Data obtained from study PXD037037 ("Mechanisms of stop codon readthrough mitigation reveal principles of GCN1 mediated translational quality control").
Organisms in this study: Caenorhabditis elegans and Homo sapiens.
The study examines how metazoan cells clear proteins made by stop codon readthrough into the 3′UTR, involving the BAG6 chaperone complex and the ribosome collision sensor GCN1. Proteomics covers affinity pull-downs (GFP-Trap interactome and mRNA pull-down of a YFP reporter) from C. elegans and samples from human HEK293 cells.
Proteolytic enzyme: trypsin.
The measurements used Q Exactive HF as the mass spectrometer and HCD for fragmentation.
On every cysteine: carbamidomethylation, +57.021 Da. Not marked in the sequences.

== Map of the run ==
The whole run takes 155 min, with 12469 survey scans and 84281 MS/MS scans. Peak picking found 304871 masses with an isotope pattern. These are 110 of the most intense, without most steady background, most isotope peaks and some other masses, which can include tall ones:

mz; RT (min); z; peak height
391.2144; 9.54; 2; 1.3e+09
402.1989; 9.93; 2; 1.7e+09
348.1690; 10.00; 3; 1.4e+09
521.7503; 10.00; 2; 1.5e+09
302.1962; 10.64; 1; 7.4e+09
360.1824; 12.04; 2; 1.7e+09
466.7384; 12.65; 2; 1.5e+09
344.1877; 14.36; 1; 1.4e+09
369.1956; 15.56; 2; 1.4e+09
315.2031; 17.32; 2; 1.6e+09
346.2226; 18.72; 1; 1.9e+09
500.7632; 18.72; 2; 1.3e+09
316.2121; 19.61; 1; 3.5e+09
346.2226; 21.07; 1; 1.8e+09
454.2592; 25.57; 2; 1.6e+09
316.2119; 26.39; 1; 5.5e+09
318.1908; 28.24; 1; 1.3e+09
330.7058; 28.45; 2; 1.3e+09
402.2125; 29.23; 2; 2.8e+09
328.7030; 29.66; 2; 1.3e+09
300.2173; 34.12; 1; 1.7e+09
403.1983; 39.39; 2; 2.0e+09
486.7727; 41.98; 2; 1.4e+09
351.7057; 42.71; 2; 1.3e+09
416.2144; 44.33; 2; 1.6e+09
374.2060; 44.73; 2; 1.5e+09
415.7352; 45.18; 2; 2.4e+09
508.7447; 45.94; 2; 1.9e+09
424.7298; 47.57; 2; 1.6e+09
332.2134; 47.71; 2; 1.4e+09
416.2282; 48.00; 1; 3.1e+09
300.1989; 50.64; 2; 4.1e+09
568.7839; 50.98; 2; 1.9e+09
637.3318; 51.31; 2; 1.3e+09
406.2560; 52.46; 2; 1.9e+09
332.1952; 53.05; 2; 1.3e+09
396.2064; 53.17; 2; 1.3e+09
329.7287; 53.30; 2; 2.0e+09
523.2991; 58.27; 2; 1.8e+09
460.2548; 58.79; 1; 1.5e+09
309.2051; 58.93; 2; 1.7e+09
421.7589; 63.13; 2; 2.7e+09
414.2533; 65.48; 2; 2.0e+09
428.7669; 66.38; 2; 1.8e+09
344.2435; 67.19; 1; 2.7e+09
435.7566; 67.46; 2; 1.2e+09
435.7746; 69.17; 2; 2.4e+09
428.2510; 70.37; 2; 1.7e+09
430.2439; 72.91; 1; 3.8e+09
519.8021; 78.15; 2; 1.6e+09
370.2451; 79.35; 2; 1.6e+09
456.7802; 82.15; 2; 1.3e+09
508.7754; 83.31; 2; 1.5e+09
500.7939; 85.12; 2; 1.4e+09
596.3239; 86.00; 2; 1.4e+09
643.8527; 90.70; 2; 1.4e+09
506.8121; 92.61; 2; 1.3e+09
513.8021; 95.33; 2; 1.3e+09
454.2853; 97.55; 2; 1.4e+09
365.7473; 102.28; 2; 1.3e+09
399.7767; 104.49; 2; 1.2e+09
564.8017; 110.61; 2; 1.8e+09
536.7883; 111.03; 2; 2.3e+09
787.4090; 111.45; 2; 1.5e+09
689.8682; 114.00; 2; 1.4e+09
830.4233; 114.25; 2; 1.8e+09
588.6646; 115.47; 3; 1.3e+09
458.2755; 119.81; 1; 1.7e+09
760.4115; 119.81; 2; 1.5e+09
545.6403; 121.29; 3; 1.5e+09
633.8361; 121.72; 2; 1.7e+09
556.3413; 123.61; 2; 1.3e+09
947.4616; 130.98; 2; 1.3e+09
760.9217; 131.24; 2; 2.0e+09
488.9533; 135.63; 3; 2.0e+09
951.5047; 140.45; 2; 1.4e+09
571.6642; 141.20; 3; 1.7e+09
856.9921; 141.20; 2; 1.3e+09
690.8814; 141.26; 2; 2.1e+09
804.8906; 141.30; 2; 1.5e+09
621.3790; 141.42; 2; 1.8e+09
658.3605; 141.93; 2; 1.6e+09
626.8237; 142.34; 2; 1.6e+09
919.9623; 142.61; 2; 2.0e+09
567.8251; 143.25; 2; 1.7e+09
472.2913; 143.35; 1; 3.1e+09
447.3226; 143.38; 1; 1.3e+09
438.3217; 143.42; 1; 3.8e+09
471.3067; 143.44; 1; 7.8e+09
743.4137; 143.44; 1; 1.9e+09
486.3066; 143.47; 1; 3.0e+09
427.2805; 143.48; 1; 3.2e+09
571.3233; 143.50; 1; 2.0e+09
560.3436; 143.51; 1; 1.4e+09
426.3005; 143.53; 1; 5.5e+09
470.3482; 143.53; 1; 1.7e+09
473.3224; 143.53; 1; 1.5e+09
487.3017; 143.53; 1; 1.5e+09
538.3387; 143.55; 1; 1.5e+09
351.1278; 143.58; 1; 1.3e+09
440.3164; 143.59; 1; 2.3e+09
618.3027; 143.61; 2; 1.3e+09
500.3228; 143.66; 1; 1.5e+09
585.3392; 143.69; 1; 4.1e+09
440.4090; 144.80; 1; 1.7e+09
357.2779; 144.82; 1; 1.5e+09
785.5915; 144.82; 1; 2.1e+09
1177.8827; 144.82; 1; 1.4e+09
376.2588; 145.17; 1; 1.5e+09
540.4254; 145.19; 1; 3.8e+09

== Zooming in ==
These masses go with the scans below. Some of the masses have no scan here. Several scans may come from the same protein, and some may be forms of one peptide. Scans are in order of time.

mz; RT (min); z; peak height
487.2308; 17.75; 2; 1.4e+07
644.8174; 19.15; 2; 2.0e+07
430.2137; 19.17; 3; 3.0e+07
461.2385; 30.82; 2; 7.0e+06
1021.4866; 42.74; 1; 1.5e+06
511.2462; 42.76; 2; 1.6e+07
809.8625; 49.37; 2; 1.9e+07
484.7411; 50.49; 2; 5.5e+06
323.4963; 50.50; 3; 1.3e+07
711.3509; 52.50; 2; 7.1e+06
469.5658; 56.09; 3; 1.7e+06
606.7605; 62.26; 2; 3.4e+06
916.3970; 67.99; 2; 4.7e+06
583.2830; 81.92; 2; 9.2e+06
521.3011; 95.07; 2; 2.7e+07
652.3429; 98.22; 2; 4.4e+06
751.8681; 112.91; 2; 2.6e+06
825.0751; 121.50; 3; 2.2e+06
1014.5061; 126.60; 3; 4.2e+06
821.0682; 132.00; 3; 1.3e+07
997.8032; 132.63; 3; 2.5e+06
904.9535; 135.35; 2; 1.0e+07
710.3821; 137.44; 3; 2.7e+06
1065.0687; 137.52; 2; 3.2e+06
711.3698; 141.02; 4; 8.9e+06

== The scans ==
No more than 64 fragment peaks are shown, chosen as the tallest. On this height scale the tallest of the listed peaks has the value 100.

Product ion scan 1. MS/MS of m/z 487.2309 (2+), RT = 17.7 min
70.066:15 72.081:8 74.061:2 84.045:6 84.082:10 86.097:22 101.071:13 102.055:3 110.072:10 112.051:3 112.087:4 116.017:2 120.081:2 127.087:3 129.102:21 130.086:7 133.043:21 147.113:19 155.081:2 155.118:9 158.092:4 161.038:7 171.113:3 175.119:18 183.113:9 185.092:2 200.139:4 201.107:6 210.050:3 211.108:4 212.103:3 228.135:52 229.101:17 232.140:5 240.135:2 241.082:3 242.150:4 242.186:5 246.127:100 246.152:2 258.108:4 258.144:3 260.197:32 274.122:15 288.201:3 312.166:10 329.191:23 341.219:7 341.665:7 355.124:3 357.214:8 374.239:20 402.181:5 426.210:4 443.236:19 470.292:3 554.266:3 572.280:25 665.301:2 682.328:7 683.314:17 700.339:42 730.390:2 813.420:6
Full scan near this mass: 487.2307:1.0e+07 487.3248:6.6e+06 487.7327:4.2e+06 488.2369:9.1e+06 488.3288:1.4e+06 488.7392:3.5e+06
Leading candidate: CLQENPGR (confident, 99%)
Protein: MICOS complex subunit MIC19 (chch-3, Q21551)
Peak annotations:
m/z 70.066: immonium P
m/z 84.045: immonium E-H2O
m/z 86.097: immonium L/I
m/z 101.071: immonium Q
m/z 102.055: immonium E
m/z 112.087: immonium R-NH3
m/z 127.087: internal-PG-CO
m/z 133.043: a1
m/z 155.081: internal-PG
m/z 158.092: y1-NH3
m/z 175.119: y1
m/z 212.103: internal-NP
m/z 232.140: y2
m/z 242.150: internal-LQ
m/z 246.127: a2
m/z 258.108: internal-QE
m/z 274.122: b2
m/z 312.166: y3-NH3
m/z 329.191: y3
m/z 341.665: y6-H2O^2
m/z 402.181: b3
m/z 426.210: y4-NH3
m/z 443.236: y4
m/z 554.266: y5-H2O
m/z 572.280: y5
m/z 682.328: y6-H2O
m/z 683.314: y6-NH3
m/z 700.339: y6
m/z 813.420: y7

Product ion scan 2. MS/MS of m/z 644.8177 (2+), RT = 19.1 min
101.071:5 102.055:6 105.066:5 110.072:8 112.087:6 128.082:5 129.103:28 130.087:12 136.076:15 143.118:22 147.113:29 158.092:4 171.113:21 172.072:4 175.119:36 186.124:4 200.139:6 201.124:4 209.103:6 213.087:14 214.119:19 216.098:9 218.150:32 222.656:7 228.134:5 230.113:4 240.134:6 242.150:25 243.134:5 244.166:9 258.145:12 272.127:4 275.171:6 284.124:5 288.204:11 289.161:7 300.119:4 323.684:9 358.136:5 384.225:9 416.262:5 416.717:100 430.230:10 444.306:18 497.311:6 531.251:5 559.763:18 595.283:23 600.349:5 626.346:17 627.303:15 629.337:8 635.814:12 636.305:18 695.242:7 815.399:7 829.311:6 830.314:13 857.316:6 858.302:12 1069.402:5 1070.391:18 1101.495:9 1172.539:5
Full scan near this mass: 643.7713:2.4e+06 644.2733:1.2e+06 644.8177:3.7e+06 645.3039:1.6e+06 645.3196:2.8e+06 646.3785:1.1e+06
Leading candidate: VAGNDGESDRLR (confident, 99%)
Protein: MICOS complex subunit MIC19 (chch-3, Q21551)
Peak annotations:
m/z 102.055: immonium E
m/z 112.087: immonium R-NH3
m/z 143.118: a2
m/z 158.092: y1-NH3
m/z 171.113: b2
m/z 172.072: internal-GN
m/z 175.119: y1
m/z 200.139: a3
m/z 228.134: b3
m/z 288.204: y2
m/z 358.136: internal-AGND
m/z 416.717: y7^2
m/z 444.306: y3
m/z 531.251: y9^2
m/z 559.763: y10^2
m/z 595.283: y11^2
m/z 629.337: y5-NH3
m/z 635.814: p-H2O^2
m/z 636.305: p-NH3^2
m/z 815.399: y7-NH3
m/z 1101.495: y10-NH3
m/z 1172.539: y11-NH3

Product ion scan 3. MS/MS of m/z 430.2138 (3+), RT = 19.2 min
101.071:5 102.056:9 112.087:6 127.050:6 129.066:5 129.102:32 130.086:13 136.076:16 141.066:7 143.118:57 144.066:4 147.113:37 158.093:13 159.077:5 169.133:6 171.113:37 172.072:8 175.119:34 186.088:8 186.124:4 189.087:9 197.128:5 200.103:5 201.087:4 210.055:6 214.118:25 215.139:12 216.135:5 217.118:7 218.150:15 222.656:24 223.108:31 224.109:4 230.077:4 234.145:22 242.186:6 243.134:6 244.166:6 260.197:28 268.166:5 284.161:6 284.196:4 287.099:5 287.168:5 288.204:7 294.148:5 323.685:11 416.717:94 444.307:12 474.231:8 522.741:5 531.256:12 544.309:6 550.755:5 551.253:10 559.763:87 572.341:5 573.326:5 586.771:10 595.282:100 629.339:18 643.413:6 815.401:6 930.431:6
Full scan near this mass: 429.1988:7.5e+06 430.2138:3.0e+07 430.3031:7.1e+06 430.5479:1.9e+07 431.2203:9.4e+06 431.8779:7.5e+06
The same neutral mass as scan 2, at another charge and at about the same time. Shared peaks include that scan's b2, y1, y2, y3, y7^2, y9^2, y10^2 and y11^2.
Leading candidate: VAGNDGESDRLR (confident, 99%)
Protein: MICOS complex subunit MIC19 (chch-3, Q21551)
Peak annotations:
m/z 101.071: internal-AG-CO
m/z 102.056: immonium E
m/z 112.087: immonium R-NH3
m/z 129.066: internal-AG
m/z 143.118: a2
m/z 158.093: y1-NH3
m/z 171.113: b2
m/z 172.072: internal-GN
m/z 175.119: y1
m/z 222.656: y3^2
m/z 230.077: internal-ND
m/z 287.099: internal-GND
m/z 288.204: y2
m/z 323.685: y5^2
m/z 416.717: y7^2
m/z 444.307: y3
m/z 474.231: y8^2
m/z 522.741: y9-NH3^2
m/z 531.256: y9^2
m/z 550.755: y10-H2O^2
m/z 551.253: y10-NH3^2
m/z 559.763: y10^2
m/z 586.771: y11-NH3^2
m/z 595.282: y11^2
m/z 629.339: y5-NH3
m/z 815.401: y7-NH3
m/z 930.431: y8-NH3

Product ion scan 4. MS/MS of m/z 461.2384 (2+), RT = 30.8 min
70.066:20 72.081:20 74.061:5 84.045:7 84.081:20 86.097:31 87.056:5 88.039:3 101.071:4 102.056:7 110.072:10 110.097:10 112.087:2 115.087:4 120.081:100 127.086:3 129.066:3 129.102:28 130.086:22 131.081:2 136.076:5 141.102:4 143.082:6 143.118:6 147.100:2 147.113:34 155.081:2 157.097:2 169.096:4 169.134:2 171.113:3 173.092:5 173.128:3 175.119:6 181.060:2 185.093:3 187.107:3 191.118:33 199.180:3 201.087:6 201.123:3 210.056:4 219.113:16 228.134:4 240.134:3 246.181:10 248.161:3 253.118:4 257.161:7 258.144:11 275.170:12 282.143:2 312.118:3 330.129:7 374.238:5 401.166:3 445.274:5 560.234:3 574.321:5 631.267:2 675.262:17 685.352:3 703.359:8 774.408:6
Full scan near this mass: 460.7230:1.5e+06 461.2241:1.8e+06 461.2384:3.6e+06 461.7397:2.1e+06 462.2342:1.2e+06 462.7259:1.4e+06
Leading candidate: FAEEAVQK (confident, 99%)
Protein: Regulator of microtubule dynamics protein 1 (rmd-3, Q17510)
Peak annotations:
m/z 72.081: immonium V
m/z 84.045: immonium E-H2O
m/z 84.081: immonium K-NH3
m/z 101.071: immonium Q
m/z 102.056: immonium E
m/z 120.081: immonium F
m/z 129.102: y1-H2O
m/z 130.086: y1-NH3
m/z 143.118: internal-AV-CO
m/z 147.113: y1
m/z 171.113: internal-AV
m/z 173.092: internal-AE-CO
m/z 191.118: a2
m/z 201.087: internal-AE
m/z 219.113: b2
m/z 228.134: internal-VQ
m/z 257.161: y2-H2O
m/z 258.144: y2-NH3
m/z 275.170: y2
m/z 312.118: internal-AEE-H2O
m/z 330.129: internal-AEE
m/z 374.238: y3
m/z 401.166: internal-AEEA
m/z 445.274: y4
m/z 574.321: y5
m/z 685.352: y6-H2O
m/z 703.359: y6
m/z 774.408: y7

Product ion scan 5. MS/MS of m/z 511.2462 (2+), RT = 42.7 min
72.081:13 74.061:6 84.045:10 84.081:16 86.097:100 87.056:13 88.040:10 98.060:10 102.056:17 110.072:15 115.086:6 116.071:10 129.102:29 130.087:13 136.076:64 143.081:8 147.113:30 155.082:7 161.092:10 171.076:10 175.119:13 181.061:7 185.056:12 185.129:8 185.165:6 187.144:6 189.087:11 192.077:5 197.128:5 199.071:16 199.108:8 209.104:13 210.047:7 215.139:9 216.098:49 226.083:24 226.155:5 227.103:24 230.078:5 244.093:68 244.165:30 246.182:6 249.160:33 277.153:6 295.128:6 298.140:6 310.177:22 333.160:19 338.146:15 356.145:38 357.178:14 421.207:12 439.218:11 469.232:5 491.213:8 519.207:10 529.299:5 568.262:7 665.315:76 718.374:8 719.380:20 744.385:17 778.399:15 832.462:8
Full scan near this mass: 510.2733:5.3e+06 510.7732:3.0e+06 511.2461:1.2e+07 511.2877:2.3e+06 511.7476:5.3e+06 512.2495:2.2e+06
Leading candidate: NEIPEEYK (confident, 99%)
Protein: MICOS complex subunit MIC19 (chch-3, Q21551)
Peak annotations:
m/z 84.045: immonium E-H2O
m/z 84.081: immonium K-NH3
m/z 86.097: immonium L/I
m/z 87.056: a1
m/z 102.056: immonium E
m/z 129.102: y1-H2O
m/z 130.087: y1-NH3
m/z 136.076: immonium Y
m/z 147.113: y1
m/z 199.108: internal-PE-CO
m/z 216.098: a2
m/z 226.083: b2-H2O
m/z 227.103: internal-PE
m/z 244.093: b2
m/z 310.177: y2
m/z 333.160: y5^2
m/z 356.145: internal-PEE
m/z 357.178: b3
m/z 421.207: y3-H2O
m/z 439.218: y3
m/z 469.232: internal-EIPE
m/z 519.207: internal-PEEY
m/z 568.262: y4
m/z 665.315: y5
m/z 778.399: y6

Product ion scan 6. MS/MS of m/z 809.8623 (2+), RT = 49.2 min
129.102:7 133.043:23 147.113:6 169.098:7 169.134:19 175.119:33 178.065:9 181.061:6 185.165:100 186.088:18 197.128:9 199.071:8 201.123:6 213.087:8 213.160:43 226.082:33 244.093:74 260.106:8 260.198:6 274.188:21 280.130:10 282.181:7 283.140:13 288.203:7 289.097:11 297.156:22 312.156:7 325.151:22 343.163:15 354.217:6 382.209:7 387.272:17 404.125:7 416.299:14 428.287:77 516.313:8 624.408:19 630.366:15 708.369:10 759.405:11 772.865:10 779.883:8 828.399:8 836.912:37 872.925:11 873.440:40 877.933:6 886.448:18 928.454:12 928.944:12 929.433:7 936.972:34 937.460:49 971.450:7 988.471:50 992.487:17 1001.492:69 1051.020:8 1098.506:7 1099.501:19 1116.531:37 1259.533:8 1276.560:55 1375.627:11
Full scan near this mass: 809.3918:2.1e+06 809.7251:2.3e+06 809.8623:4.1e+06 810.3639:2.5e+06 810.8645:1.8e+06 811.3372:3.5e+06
Leading candidate: ENVCQDNENEIVR (confident, 99%)
Protein: MICOS complex subunit MIC19 (chch-3, Q21551)
Peak annotations:
m/z 133.043: immonium C(cam)
m/z 175.119: y1
m/z 226.082: b2-H2O
m/z 244.093: b2
m/z 274.188: y2
m/z 325.151: b3-H2O
m/z 343.163: b3
m/z 387.272: y3
m/z 404.125: internal-CQD
m/z 516.313: y4
m/z 759.405: y6
m/z 873.440: y7
m/z 971.450: y8-NH3
m/z 988.471: y8
m/z 1099.501: y9-NH3
m/z 1116.531: y9
m/z 1259.533: y10-NH3
m/z 1276.560: y10
m/z 1375.627: y11

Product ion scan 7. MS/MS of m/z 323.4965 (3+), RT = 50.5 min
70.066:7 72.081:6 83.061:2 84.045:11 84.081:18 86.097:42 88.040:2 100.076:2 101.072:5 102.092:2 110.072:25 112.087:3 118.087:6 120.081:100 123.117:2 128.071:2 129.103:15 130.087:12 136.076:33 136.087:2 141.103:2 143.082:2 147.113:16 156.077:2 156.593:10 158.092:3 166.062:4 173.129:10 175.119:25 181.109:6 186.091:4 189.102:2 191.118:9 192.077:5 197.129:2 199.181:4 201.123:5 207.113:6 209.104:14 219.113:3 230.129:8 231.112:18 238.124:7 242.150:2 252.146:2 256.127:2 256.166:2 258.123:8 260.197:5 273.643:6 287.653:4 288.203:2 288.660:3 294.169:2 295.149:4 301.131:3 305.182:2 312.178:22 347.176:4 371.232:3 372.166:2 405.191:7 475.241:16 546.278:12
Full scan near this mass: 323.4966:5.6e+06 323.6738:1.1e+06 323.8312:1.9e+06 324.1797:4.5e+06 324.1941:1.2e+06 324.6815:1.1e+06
Leading candidate: QFFAYHR (confident, 99%)
Protein: MICOS complex subunit MIC19 (chch-3, Q21551)
Peak annotations:
m/z 84.045: immonium Q-NH3
m/z 101.072: a1
m/z 110.072: immonium H
m/z 112.087: immonium R-NH3
m/z 120.081: immonium F
m/z 136.076: immonium Y
m/z 156.593: y2^2
m/z 158.092: y1-NH3
m/z 175.119: y1
m/z 191.118: internal-FA-CO
m/z 219.113: internal-FA
m/z 238.124: y3^2
m/z 258.123: b2-H2O
m/z 273.643: y4^2
m/z 294.169: y2-H2O
m/z 295.149: y2-NH3
m/z 301.131: internal-YH
m/z 312.178: y2
m/z 347.176: y5^2
m/z 372.166: internal-AYH
m/z 405.191: b3-H2O
m/z 475.241: y3
m/z 546.278: y4

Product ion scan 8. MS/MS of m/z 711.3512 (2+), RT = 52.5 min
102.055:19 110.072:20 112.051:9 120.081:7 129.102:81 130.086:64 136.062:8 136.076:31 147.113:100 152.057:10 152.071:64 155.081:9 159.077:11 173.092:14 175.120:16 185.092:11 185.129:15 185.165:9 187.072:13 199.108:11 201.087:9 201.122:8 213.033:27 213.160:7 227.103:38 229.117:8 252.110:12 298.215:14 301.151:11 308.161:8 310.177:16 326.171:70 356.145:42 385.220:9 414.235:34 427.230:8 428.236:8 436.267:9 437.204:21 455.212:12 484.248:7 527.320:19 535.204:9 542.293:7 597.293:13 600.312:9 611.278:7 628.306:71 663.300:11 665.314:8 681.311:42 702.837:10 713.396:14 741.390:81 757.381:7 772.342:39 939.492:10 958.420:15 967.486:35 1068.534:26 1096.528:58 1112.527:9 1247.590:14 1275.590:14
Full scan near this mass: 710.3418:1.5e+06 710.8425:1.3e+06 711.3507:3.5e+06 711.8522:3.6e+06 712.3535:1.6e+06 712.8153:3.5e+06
Leading candidate: unassigned

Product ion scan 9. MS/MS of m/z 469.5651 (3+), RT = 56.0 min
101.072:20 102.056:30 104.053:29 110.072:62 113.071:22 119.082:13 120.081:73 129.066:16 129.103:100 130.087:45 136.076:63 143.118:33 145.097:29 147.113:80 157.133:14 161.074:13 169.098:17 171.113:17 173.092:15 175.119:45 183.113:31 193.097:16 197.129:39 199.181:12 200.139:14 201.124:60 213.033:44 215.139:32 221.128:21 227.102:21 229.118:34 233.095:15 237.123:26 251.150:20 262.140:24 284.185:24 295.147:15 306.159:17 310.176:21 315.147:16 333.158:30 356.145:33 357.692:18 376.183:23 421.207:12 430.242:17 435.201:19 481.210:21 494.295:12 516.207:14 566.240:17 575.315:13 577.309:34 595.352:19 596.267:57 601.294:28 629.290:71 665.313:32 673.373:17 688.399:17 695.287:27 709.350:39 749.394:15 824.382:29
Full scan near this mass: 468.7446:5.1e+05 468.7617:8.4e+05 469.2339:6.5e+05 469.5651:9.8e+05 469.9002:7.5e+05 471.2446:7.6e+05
Compared with scan 5, this peptide measures about 385.20 Da heavier. Recurring here: scan 5's y1, y2, y5 and y5^2. Shifted by that mass: scan 5's b2 to 629.290 (b5 here).
Leading candidate: IDRN[+0.9840]EIPEEYK (leaning, 70%); IDR[+0.9840]NEIPEEYK (doubtful, 20%)
The doubt is over which residue is modified.
Protein: MICOS complex subunit MIC19 (chch-3, Q21551)
Peak annotations under the best match:
m/z 102.056: immonium E
m/z 129.103: y1-H2O
m/z 130.087: y1-NH3
m/z 136.076: immonium Y
m/z 147.113: y1
m/z 201.124: a2
m/z 229.118: b2
m/z 310.176: y2
m/z 315.147: b5^2
m/z 333.158: y5^2
m/z 356.145: internal-PEE
m/z 421.207: y3-H2O
m/z 516.207: internal-DRN[+0.9840]E
m/z 601.294: a5
m/z 629.290: b5
m/z 665.313: y5

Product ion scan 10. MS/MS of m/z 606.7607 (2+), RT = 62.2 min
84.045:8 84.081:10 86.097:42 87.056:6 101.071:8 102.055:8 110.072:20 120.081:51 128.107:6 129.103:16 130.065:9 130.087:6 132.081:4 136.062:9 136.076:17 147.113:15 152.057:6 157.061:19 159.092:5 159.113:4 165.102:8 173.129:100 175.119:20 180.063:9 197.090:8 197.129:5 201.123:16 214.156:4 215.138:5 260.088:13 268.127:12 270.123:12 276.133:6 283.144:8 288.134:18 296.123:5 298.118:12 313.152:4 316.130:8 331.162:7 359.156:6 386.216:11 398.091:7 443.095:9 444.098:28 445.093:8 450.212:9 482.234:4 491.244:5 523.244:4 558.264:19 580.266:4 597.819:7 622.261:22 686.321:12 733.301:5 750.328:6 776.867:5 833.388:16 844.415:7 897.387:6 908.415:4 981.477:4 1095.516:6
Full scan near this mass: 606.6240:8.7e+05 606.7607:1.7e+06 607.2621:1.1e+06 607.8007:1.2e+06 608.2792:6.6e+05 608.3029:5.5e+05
Leading candidate: EWFQGDGM[+15.9949]AR (fairly confident, 90%)
Protein: Major sperm protein 77/79 (msp-77, Q9TVW5)
Peak annotations:
m/z 84.045: immonium E-H2O
m/z 101.071: immonium Q
m/z 102.055: a1
m/z 120.081: immonium F
m/z 159.092: immonium W
m/z 175.119: y1
m/z 288.134: a2
m/z 298.118: b2-H2O
m/z 316.130: b2
m/z 386.216: y4-CH4SO
m/z 450.212: y4
m/z 558.264: y6-CH4SO
m/z 622.261: y6
m/z 686.321: y7-CH4SO
m/z 733.301: y7-NH3
m/z 750.328: y7
m/z 833.388: y8-CH4SO
m/z 897.387: y8

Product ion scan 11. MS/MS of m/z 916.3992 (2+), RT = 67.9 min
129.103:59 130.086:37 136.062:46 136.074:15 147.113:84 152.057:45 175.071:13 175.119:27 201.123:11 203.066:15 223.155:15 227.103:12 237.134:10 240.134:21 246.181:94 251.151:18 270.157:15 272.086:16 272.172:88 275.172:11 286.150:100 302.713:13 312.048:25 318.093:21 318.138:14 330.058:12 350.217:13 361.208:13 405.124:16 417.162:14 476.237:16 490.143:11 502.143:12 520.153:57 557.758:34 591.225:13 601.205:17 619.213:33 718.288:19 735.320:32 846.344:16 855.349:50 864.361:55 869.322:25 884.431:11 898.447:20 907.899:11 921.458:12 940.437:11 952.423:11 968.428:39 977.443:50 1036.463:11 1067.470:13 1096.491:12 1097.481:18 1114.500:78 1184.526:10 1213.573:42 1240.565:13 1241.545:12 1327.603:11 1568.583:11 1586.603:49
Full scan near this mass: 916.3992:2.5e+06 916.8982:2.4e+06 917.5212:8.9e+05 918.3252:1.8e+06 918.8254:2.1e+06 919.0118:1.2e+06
Leading candidate: DSSDDVVHIESGDDDVK (confident, 99%)
Protein: Multidrug resistance-associated protein 5 (mrp-5, G5EE72)
Peak annotations:
m/z 129.103: y1-H2O
m/z 130.086: y1-NH3
m/z 147.113: y1
m/z 175.071: a2
m/z 203.066: b2
m/z 223.155: internal-HI-CO
m/z 237.134: internal-VH
m/z 246.181: y2
m/z 251.151: internal-HI
m/z 272.086: b3-H2O
m/z 318.093: internal-SDD
m/z 350.217: internal-VHI
m/z 361.208: y3
m/z 405.124: b4
m/z 417.162: internal-SDDV
m/z 476.237: y4
m/z 502.143: b5-H2O
m/z 520.153: b5
m/z 557.758: y10^2
m/z 591.225: a6
m/z 601.205: b6-H2O
m/z 619.213: b6
m/z 718.288: b7
m/z 735.320: y7
m/z 846.344: y8-H2O
m/z 855.349: b8
m/z 864.361: y8
m/z 940.437: a9
m/z 968.428: b9
m/z 977.443: y9
m/z 1096.491: y10-H2O
m/z 1097.481: b10
m/z 1114.500: y10
m/z 1184.526: b11
m/z 1213.573: y11
m/z 1241.545: b12
m/z 1568.583: b15-H2O
m/z 1586.603: b15

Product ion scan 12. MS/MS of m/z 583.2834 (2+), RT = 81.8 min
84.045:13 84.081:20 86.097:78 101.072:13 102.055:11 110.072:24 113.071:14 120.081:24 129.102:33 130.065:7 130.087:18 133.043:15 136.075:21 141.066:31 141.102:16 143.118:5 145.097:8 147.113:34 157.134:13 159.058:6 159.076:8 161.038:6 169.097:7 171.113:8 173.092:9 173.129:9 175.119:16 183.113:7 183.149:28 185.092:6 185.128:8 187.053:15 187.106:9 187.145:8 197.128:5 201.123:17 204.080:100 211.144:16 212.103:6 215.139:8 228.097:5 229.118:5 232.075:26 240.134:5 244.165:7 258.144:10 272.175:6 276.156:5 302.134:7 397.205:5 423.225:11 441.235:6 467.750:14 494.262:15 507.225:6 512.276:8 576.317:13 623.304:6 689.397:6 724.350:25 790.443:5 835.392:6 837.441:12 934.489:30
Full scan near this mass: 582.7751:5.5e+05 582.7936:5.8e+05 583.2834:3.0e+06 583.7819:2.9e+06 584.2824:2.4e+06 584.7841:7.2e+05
Leading candidate: CAPLTEAFEK (confident, 99%)
Protein: MICOS complex subunit MIC19 (chch-3, Q21551)
Peak annotations:
m/z 84.045: immonium E-H2O
m/z 84.081: immonium K-NH3
m/z 86.097: immonium L/I
m/z 102.055: immonium E
m/z 120.081: immonium F
m/z 129.102: y1-H2O
m/z 130.087: y1-NH3
m/z 133.043: a1
m/z 141.102: internal-AP-CO
m/z 147.113: y1
m/z 169.097: internal-AP
m/z 183.149: internal-PL-CO
m/z 187.145: internal-LT-CO
m/z 197.128: internal-LT-H2O
m/z 204.080: a2
m/z 211.144: internal-PL
m/z 215.139: internal-LT
m/z 232.075: b2
m/z 258.144: y2-H2O
m/z 276.156: y2
m/z 302.134: internal-TEA
m/z 423.225: y3
m/z 441.235: internal-PLTE
m/z 467.750: y8^2
m/z 494.262: y4
m/z 623.304: y5
m/z 724.350: y6
m/z 837.441: y7
m/z 934.489: y8

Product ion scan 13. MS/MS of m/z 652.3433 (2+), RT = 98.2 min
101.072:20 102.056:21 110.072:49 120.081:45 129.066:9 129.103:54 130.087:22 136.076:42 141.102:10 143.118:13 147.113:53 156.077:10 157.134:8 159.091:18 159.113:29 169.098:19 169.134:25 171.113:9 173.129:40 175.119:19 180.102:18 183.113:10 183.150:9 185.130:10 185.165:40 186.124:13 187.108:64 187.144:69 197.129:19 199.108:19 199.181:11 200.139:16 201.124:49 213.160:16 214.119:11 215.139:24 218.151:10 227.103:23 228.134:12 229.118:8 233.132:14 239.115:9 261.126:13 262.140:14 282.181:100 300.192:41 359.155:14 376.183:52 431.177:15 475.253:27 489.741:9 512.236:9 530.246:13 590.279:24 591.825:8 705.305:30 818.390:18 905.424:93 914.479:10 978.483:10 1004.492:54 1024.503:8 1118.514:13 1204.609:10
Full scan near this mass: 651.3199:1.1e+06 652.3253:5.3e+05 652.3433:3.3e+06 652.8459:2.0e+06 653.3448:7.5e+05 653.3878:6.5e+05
Leading candidate: VSIVSLDDVNDK (confident, 99%)
Protein: Fibronectin type-III domain-containing protein (let-805, Q9UB28)
Peak annotations:
m/z 129.103: y1-H2O
m/z 130.087: y1-NH3
m/z 147.113: y1
m/z 159.113: a2
m/z 169.098: b2-H2O
m/z 173.129: internal-SI-CO
m/z 183.113: internal-SI-H2O
m/z 185.165: internal-IV-CO
m/z 186.124: internal-VN-CO
m/z 187.108: b2
m/z 201.124: internal-SI
m/z 213.160: internal-IV
m/z 214.119: internal-VN
m/z 229.118: internal-LD
m/z 262.140: y2
m/z 282.181: b3-H2O
m/z 300.192: b3
m/z 359.155: y3-NH3
m/z 376.183: y3
m/z 431.177: internal-SLDD
m/z 475.253: y4
m/z 590.279: y5
m/z 705.305: y6
m/z 818.390: y7
m/z 905.424: y8
m/z 1004.492: y9
m/z 1204.609: y11

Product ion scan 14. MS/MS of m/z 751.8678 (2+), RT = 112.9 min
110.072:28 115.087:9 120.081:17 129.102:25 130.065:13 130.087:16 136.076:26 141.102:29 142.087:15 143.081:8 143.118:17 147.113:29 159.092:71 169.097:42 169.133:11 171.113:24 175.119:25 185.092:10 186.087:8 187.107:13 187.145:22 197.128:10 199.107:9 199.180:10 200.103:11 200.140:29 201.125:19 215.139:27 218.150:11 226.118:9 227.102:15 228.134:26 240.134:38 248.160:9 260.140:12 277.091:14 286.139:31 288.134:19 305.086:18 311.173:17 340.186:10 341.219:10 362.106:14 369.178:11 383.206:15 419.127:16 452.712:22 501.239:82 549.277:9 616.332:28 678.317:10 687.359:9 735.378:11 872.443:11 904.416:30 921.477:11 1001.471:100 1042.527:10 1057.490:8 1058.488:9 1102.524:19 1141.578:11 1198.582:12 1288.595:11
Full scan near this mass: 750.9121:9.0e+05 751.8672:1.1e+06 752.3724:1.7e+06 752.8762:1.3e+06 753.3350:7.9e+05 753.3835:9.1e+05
Leading candidate: ITWTPPEESTWR (confident, 99%)
Protein: Fibronectin type-III domain-containing protein (let-805, Q9UB28)
Peak annotations:
m/z 159.092: immonium W
m/z 175.119: y1
m/z 187.145: a2
m/z 197.128: b2-H2O
m/z 215.139: b2
m/z 383.206: b3-H2O
m/z 452.712: y7^2
m/z 501.239: y8^2
m/z 549.277: y4
m/z 678.317: y5
m/z 904.416: y7
m/z 1001.471: y8
m/z 1102.524: y9
m/z 1288.595: y10

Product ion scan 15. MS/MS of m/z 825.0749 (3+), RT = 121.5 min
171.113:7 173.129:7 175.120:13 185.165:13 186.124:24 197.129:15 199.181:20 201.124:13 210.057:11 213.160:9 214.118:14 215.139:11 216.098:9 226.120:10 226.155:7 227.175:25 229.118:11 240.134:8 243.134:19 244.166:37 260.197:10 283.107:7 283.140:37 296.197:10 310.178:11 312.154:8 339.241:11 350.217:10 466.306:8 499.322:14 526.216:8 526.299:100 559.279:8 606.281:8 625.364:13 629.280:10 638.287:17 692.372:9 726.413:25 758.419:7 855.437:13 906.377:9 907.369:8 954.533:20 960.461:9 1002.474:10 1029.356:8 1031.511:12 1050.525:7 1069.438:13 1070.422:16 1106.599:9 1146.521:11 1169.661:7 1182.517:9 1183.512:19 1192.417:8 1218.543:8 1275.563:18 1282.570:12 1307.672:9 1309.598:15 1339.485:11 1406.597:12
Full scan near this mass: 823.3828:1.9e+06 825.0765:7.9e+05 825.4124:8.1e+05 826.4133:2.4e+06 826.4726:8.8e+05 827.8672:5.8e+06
Leading candidate: LVHVENYM[+15.9949]TDGMLEVTVPGQPK (confident, 99%)
Protein: MOSC domain-containing protein (CELE_F22B8.7, O45394)
Peak annotations:
m/z 185.165: a2
m/z 213.160: b2
m/z 226.155: y2-H2O
m/z 244.166: y2
m/z 283.140: internal-PGQ
m/z 350.217: b3
m/z 526.299: y5
m/z 625.364: y6
m/z 629.280: b11-H2O^2
m/z 638.287: b11^2
m/z 692.372: b6
m/z 726.413: y7
m/z 855.437: b7
m/z 954.533: y9
m/z 1002.474: b8
m/z 1218.543: b10
m/z 1275.563: b11
m/z 1406.597: b12

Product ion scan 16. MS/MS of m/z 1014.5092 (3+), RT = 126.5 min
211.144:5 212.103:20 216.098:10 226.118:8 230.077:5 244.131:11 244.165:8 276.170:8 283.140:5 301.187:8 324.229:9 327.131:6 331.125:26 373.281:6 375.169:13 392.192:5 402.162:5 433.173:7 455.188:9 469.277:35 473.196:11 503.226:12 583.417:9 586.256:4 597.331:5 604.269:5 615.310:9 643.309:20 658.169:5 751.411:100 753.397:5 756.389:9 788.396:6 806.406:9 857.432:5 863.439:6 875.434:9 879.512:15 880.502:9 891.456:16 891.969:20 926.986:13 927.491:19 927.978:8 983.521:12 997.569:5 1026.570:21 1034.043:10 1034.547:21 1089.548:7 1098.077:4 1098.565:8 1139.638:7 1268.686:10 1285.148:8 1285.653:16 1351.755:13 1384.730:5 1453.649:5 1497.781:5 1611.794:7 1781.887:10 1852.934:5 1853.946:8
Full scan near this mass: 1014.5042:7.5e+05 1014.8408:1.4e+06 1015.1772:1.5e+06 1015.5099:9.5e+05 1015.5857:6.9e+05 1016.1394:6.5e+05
Leading candidate: AATNDPNYQTLAGLNNDEIFKPGGAPAGPK (confident, 99%)
Protein: Uncharacterized protein (CELE_R08A2.1, Q9U396)
Peak annotations:
m/z 212.103: internal-PN
m/z 216.098: internal-TN
m/z 226.118: b3-H2O
m/z 230.077: internal-ND
m/z 244.131: b3
m/z 244.165: y2
m/z 276.170: internal-FK
m/z 283.140: internal-PGGA
m/z 301.187: y3
m/z 327.131: internal-NDP
m/z 331.125: internal-TND
m/z 402.162: internal-ATND
m/z 455.188: b5-H2O
m/z 469.277: y5
m/z 473.196: b5
m/z 503.226: internal-PNYQ
m/z 597.331: y7
m/z 604.269: internal-PNYQT
m/z 751.411: y9
m/z 806.406: y16^2
m/z 879.512: y10
m/z 891.456: y18^2
m/z 926.986: y19^2
m/z 927.491: y19^2 M+1
m/z 983.521: y20^2
m/z 1026.570: y11
m/z 1034.043: y21^2
m/z 1034.547: y21^2 M+1
m/z 1089.548: y22-NH3^2
m/z 1098.077: y22^2
m/z 1139.638: y12
m/z 1268.686: y13
m/z 1285.148: y25^2
m/z 1285.653: y25^2 M+1
m/z 1497.781: y15
m/z 1611.794: y16
m/z 1781.887: y18
m/z 1852.934: y19
m/z 1853.946: y19 M+1

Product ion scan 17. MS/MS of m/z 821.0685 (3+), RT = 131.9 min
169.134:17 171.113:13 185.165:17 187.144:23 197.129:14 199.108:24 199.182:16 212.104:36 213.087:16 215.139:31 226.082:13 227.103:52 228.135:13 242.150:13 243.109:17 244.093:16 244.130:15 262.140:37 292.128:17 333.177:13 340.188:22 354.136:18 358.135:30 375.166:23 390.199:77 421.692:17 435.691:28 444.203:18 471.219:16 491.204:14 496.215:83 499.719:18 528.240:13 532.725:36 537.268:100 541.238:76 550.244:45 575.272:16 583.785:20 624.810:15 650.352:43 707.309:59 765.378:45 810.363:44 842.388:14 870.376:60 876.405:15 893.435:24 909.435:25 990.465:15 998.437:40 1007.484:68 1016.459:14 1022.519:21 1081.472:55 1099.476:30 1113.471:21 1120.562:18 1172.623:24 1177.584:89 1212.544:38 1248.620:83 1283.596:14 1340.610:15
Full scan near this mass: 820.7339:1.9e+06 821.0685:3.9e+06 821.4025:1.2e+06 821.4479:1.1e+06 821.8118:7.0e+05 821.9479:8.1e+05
Leading candidate: AATHDPNYQTLAGLNQDIFGADK with an M+1 precursor (confident, 99%)
Protein: Uncharacterized protein (CELE_R08A2.1, Q9U396)
Peak annotations:
m/z 171.113: internal-GL
m/z 187.144: internal-TL-CO
m/z 197.129: internal-TL-H2O
m/z 212.104: internal-PN
m/z 213.087: internal-DP
m/z 215.139: internal-TL
m/z 228.135: internal-LN
m/z 242.150: internal-LAG
m/z 243.109: internal-NQ
m/z 244.093: internal-QD
m/z 244.130: b3
m/z 262.140: y2
m/z 292.128: internal-YQ
m/z 333.177: y3
m/z 358.135: internal-NQD
m/z 375.166: internal-PNY
m/z 390.199: y4
m/z 435.691: b8^2
m/z 471.219: internal-LNQD
m/z 491.204: b9-NH3^2
m/z 496.215: b5
m/z 499.719: b9^2
m/z 537.268: y5
m/z 541.238: b10-H2O^2
m/z 550.244: b10^2
m/z 624.810: y12^2
m/z 650.352: y6
m/z 707.309: b7
m/z 765.378: y7
m/z 870.376: b8
m/z 876.405: y8-NH3
m/z 893.435: y8
m/z 998.437: b9
m/z 1007.484: y9
m/z 1081.472: b10-H2O
m/z 1099.476: b10
m/z 1120.562: y10
m/z 1177.584: y11
m/z 1248.620: y12
m/z 1283.596: b12
m/z 1340.610: b13

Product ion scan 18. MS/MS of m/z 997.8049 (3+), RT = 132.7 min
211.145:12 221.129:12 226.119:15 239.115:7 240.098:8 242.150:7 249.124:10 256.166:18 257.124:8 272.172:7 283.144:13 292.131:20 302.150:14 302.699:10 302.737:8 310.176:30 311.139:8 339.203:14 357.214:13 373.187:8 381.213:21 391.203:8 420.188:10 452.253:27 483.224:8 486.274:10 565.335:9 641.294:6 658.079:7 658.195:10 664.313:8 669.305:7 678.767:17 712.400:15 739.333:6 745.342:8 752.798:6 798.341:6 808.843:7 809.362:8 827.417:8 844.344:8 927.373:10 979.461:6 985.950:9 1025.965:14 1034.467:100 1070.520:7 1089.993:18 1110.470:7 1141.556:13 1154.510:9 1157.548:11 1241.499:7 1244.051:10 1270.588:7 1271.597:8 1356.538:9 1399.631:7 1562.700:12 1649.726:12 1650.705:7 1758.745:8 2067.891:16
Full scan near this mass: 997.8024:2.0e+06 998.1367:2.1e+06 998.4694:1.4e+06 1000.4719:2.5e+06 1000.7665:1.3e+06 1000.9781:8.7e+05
Leading candidate: LAATFYQQPPSHSYEEANEDFLAAYK with an M+1 precursor (confident, 99%)
Protein: Regulator of microtubule dynamics protein 1 (rmd-3, Q17510)
Peak annotations:
m/z 221.129: internal-TF-CO
m/z 226.119: internal-QP
m/z 249.124: internal-TF
m/z 256.166: b3
m/z 257.124: internal-QQ
m/z 283.144: internal-FY-CO
m/z 292.131: internal-YQ
m/z 310.176: y2
m/z 311.139: internal-FY
m/z 339.203: b4-H2O
m/z 357.214: b4
m/z 381.213: y3
m/z 420.188: internal-YQQ
m/z 452.253: y4
m/z 483.224: internal-ATFY
m/z 486.274: b5-H2O
m/z 565.335: y5
m/z 712.400: y6
m/z 827.417: y7
m/z 985.950: y17^2
m/z 1025.965: y18-NH3^2
m/z 1034.467: y18^2
m/z 1070.520: y9
m/z 1089.993: y19-NH3^2
m/z 1141.556: y10
m/z 1244.051: y21^2
m/z 1270.588: y11
m/z 1271.597: y11 M+1
m/z 1399.631: y12
m/z 1562.700: y13
m/z 1649.726: y14
m/z 2067.891: y18

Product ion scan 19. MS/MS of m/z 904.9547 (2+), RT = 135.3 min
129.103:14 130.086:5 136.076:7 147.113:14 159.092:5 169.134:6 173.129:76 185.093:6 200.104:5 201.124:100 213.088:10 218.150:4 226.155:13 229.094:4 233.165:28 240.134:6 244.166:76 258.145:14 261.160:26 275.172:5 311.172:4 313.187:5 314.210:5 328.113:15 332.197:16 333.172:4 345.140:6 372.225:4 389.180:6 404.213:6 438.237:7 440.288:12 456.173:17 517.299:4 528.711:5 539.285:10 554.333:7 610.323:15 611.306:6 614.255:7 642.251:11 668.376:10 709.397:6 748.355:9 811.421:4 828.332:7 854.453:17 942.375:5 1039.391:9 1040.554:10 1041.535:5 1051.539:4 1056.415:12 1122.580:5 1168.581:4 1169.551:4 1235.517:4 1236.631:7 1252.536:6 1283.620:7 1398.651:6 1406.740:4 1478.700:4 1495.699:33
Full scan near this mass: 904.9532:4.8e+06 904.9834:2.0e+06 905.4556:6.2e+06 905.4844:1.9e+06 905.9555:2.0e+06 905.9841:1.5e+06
Leading candidate: TVIPDDQWWNNPVPK (confident, 99%)
Protein: MOSC domain-containing protein (CELE_F22B8.7, O45394)
Peak annotations:
m/z 129.103: y1-H2O
m/z 130.086: y1-NH3
m/z 147.113: y1
m/z 159.092: immonium W
m/z 173.129: a2
m/z 185.093: internal-PD-CO
m/z 201.124: b2
m/z 213.088: internal-PD
m/z 226.155: y2-H2O
m/z 229.094: internal-NN
m/z 244.166: y2
m/z 311.172: internal-NPV
m/z 314.210: b3
m/z 328.113: internal-PDD
m/z 440.288: y4
m/z 456.173: internal-PDDQ
m/z 554.333: y5
m/z 642.251: internal-PDDQW
m/z 668.376: y6
m/z 748.355: y12^2
m/z 828.332: internal-PDDQWW
m/z 854.453: y7
m/z 1168.581: y9
m/z 1283.620: y10
m/z 1398.651: y11
m/z 1495.699: y12
Likely co-fragmented peptide: FLAAGLNADNLVATYQK (2+, m/z 904.98): b2 261.160, y2 275.172, b3 332.197, y3 438.237, y4 539.285, y5 610.323, y9 1051.539, y10 1122.580, y11 1236.631, y13 1406.740

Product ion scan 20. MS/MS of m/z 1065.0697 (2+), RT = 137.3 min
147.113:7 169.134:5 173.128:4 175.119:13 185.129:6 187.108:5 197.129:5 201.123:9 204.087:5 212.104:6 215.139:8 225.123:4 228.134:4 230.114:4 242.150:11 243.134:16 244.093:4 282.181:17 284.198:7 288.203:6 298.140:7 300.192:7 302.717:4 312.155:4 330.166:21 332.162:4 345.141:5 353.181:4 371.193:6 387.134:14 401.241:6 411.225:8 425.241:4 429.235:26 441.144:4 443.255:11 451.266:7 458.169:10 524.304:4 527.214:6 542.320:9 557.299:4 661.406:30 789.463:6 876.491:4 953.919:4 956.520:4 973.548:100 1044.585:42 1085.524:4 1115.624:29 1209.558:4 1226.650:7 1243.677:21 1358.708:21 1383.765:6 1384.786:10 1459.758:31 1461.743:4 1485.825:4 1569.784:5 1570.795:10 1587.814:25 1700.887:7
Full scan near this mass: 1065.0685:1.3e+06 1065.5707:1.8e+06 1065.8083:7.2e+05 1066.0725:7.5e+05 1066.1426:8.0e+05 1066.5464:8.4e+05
Leading candidate: VSLEIQTDQAAPSGAPLYLR (confident, 99%)
Protein: Fibronectin type-III domain-containing protein (let-805, Q9UB28)
Peak annotations:
m/z 173.128: internal-SL-CO
m/z 175.119: y1
m/z 187.108: b2
m/z 201.123: internal-SL
m/z 212.104: internal-QT-H2O
m/z 215.139: internal-LE-CO
m/z 225.123: internal-LE-H2O
m/z 230.114: internal-QT
m/z 242.150: internal-IQ
m/z 243.134: internal-LE
m/z 244.093: internal-DQ
m/z 282.181: b3-H2O
m/z 288.203: y2
m/z 300.192: b3
m/z 312.155: internal-SLE-H2O
m/z 330.166: internal-SLE
m/z 345.141: internal-QTD
m/z 353.181: internal-EIQ-H2O
m/z 371.193: internal-EIQ
m/z 401.241: a4
m/z 411.225: b4-H2O
m/z 429.235: b4
m/z 451.266: y3
m/z 524.304: b5-H2O
m/z 542.320: b5
m/z 661.406: y5
m/z 789.463: y7
m/z 876.491: y8
m/z 956.520: y9-NH3
m/z 973.548: y9
m/z 1044.585: y10
m/z 1115.624: y11
m/z 1226.650: y12-NH3
m/z 1243.677: y12
m/z 1358.708: y13
m/z 1459.758: y14
m/z 1570.795: y15-NH3
m/z 1587.814: y15
m/z 1700.887: y16

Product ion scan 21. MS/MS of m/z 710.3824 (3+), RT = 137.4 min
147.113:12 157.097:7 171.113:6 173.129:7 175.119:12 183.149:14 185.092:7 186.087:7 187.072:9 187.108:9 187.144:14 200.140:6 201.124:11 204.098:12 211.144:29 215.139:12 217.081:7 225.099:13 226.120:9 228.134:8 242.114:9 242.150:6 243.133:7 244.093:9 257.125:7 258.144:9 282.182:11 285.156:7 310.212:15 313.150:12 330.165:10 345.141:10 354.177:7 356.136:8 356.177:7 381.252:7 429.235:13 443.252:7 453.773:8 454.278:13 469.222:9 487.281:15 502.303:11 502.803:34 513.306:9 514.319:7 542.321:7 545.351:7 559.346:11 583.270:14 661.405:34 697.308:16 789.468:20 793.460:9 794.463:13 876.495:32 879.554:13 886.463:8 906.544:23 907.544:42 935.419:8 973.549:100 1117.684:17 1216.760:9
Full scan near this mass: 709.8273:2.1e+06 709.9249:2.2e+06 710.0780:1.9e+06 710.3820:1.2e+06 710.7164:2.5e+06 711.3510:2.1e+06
The same neutral mass as scan 20, at another charge and at about the same time. The peaks in common include that scan's b2, b4, b5, y1, y5, y7, y8 and y9.
Leading candidate: VSLEIQTDQAAPSGAPLYLR (fairly confident, 90%)
Protein: Fibronectin type-III domain-containing protein (let-805, Q9UB28)
Peak annotations:
m/z 175.119: y1
m/z 187.108: b2
m/z 226.120: internal-GAP
m/z 242.114: internal-PSG
m/z 282.182: b3-H2O
m/z 313.150: internal-APSG
m/z 330.165: internal-SLE
m/z 345.141: internal-QTD
m/z 429.235: b4
m/z 443.252: internal-SLEI
m/z 487.281: y9^2
m/z 542.321: b5
m/z 661.405: y5
m/z 789.468: y7
m/z 876.495: y8
m/z 973.549: y9

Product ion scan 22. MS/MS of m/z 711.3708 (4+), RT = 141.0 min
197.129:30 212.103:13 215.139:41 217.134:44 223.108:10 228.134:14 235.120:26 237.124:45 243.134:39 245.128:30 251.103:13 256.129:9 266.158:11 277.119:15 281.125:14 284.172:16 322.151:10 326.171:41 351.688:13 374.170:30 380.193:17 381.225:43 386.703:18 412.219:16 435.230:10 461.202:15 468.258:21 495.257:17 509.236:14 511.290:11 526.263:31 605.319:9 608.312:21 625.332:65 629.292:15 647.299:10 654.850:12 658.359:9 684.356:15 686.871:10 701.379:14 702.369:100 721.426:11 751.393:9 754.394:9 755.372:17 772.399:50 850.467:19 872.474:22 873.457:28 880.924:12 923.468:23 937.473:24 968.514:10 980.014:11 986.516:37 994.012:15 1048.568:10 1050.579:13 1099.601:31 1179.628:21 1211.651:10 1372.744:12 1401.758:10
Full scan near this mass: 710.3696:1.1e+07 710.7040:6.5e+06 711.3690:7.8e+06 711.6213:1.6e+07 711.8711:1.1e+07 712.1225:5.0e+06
Leading candidate: NPSVQVFPVEPFESSVINGLPHSPHK (confident, 99%)
Protein: Bifunctional L-3-cyanoalanine synthase/cysteine synthase (cysl-2, O45679)
Peak annotations:
m/z 197.129: internal-PV
m/z 212.103: b2
m/z 217.134: internal-FP-CO
m/z 228.134: internal-VQ
m/z 235.120: internal-PH
m/z 245.128: internal-FP
m/z 277.119: internal-FE
m/z 281.125: b3-H2O
m/z 284.172: y2
m/z 322.151: internal-PHS
m/z 326.171: internal-PVE
m/z 351.688: y6^2
m/z 374.170: internal-EPF
m/z 380.193: b4-H2O
m/z 381.225: y3
m/z 412.219: internal-PSVQ
m/z 461.202: internal-PFES
m/z 468.258: y4
m/z 509.236: b5-NH3
m/z 511.290: internal-PSVQV
m/z 526.263: b5
m/z 605.319: y5
m/z 625.332: b6
m/z 658.359: internal-PSVQVF
m/z 684.356: y6-H2O
m/z 686.871: y13^2
m/z 702.369: y6
m/z 751.393: y14^2
m/z 754.394: b7-H2O
m/z 755.372: b7-NH3
m/z 772.399: b7
m/z 872.474: y8
m/z 873.457: y16^2
m/z 968.514: b9
m/z 986.516: y9
m/z 1099.601: y10
m/z 1372.744: y13

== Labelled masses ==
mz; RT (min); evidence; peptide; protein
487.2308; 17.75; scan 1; CLQENPGR; chch-3
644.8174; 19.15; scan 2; VAGNDGESDRLR; chch-3
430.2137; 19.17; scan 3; VAGNDGESDRLR; chch-3
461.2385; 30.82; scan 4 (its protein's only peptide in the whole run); FAEEAVQK; rmd-3 (rests on one peptide)
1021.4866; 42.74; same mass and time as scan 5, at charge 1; NEIPEEYK; chch-3
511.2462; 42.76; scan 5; NEIPEEYK; chch-3
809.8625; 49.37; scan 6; ENVCQDNENEIVR; chch-3
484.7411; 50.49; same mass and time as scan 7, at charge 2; QFFAYHR; chch-3
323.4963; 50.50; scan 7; QFFAYHR; chch-3
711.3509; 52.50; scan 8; unassigned; -
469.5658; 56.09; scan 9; IDRN[+0.9840]EIPEEYK (site uncertain); chch-3
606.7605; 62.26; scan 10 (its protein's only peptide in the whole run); EWFQGDGM[+15.9949]AR; msp-77 (rests on one peptide)
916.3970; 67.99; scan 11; DSSDDVVHIESGDDDVK; mrp-5
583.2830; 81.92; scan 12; CAPLTEAFEK; chch-3
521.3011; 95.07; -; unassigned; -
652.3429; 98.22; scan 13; VSIVSLDDVNDK; let-805
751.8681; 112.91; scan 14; ITWTPPEESTWR; let-805
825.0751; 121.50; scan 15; LVHVENYM[+15.9949]TDGMLEVTVPGQPK; MOSC domain-containing protein (O45394)
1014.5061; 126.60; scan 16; AATNDPNYQTLAGLNNDEIFKPGGAPAGPK; Uncharacterized protein (Q9U396)
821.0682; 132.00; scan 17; AATHDPNYQTLAGLNQDIFGADK with an M+1 precursor; Uncharacterized protein (Q9U396)
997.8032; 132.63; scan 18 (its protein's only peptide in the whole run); LAATFYQQPPSHSYEEANEDFLAAYK with an M+1 precursor; rmd-3 (rests on one peptide)
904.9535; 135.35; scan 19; TVIPDDQWWNNPVPK; MOSC domain-containing protein (O45394)
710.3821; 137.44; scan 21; VSLEIQTDQAAPSGAPLYLR; let-805
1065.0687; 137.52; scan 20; VSLEIQTDQAAPSGAPLYLR; let-805
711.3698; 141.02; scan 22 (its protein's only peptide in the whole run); NPSVQVFPVEPFESSVINGLPHSPHK; cysl-2 (rests on one peptide)

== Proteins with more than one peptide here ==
- Scans 1, 2, 3, 5, 6, 7, 9 and 12: 7 peptides of MICOS complex subunit MIC19 (chch-3, Q21551). These scans cover residues 18-28, 45-56, 116-143 and 147-156 of its 169 residues.
- Scans 4 and 18: 2 peptides of Regulator of microtubule dynamics protein 1 (rmd-3, Q17510). These scans cover residues 65-72 and 144-169 of its 225 residues.
- Scans 13, 14, 20 and 21: 3 peptides of Fibronectin type-III domain-containing protein (let-805, Q9UB28). These scans cover residues 1387-1406, 2259-2270 and 2953-2964 of its 4450 residues.
- Scans 15 and 19: 2 peptides of MOSC domain-containing protein (CELE_F22B8.7, O45394). These scans cover residues 100-121 and 182-196 of its 339 residues.
- Scans 16 and 17: 2 peptides of Uncharacterized protein (CELE_R08A2.1, Q9U396). These scans cover residues 157-186 and 237-259 of its 262 residues.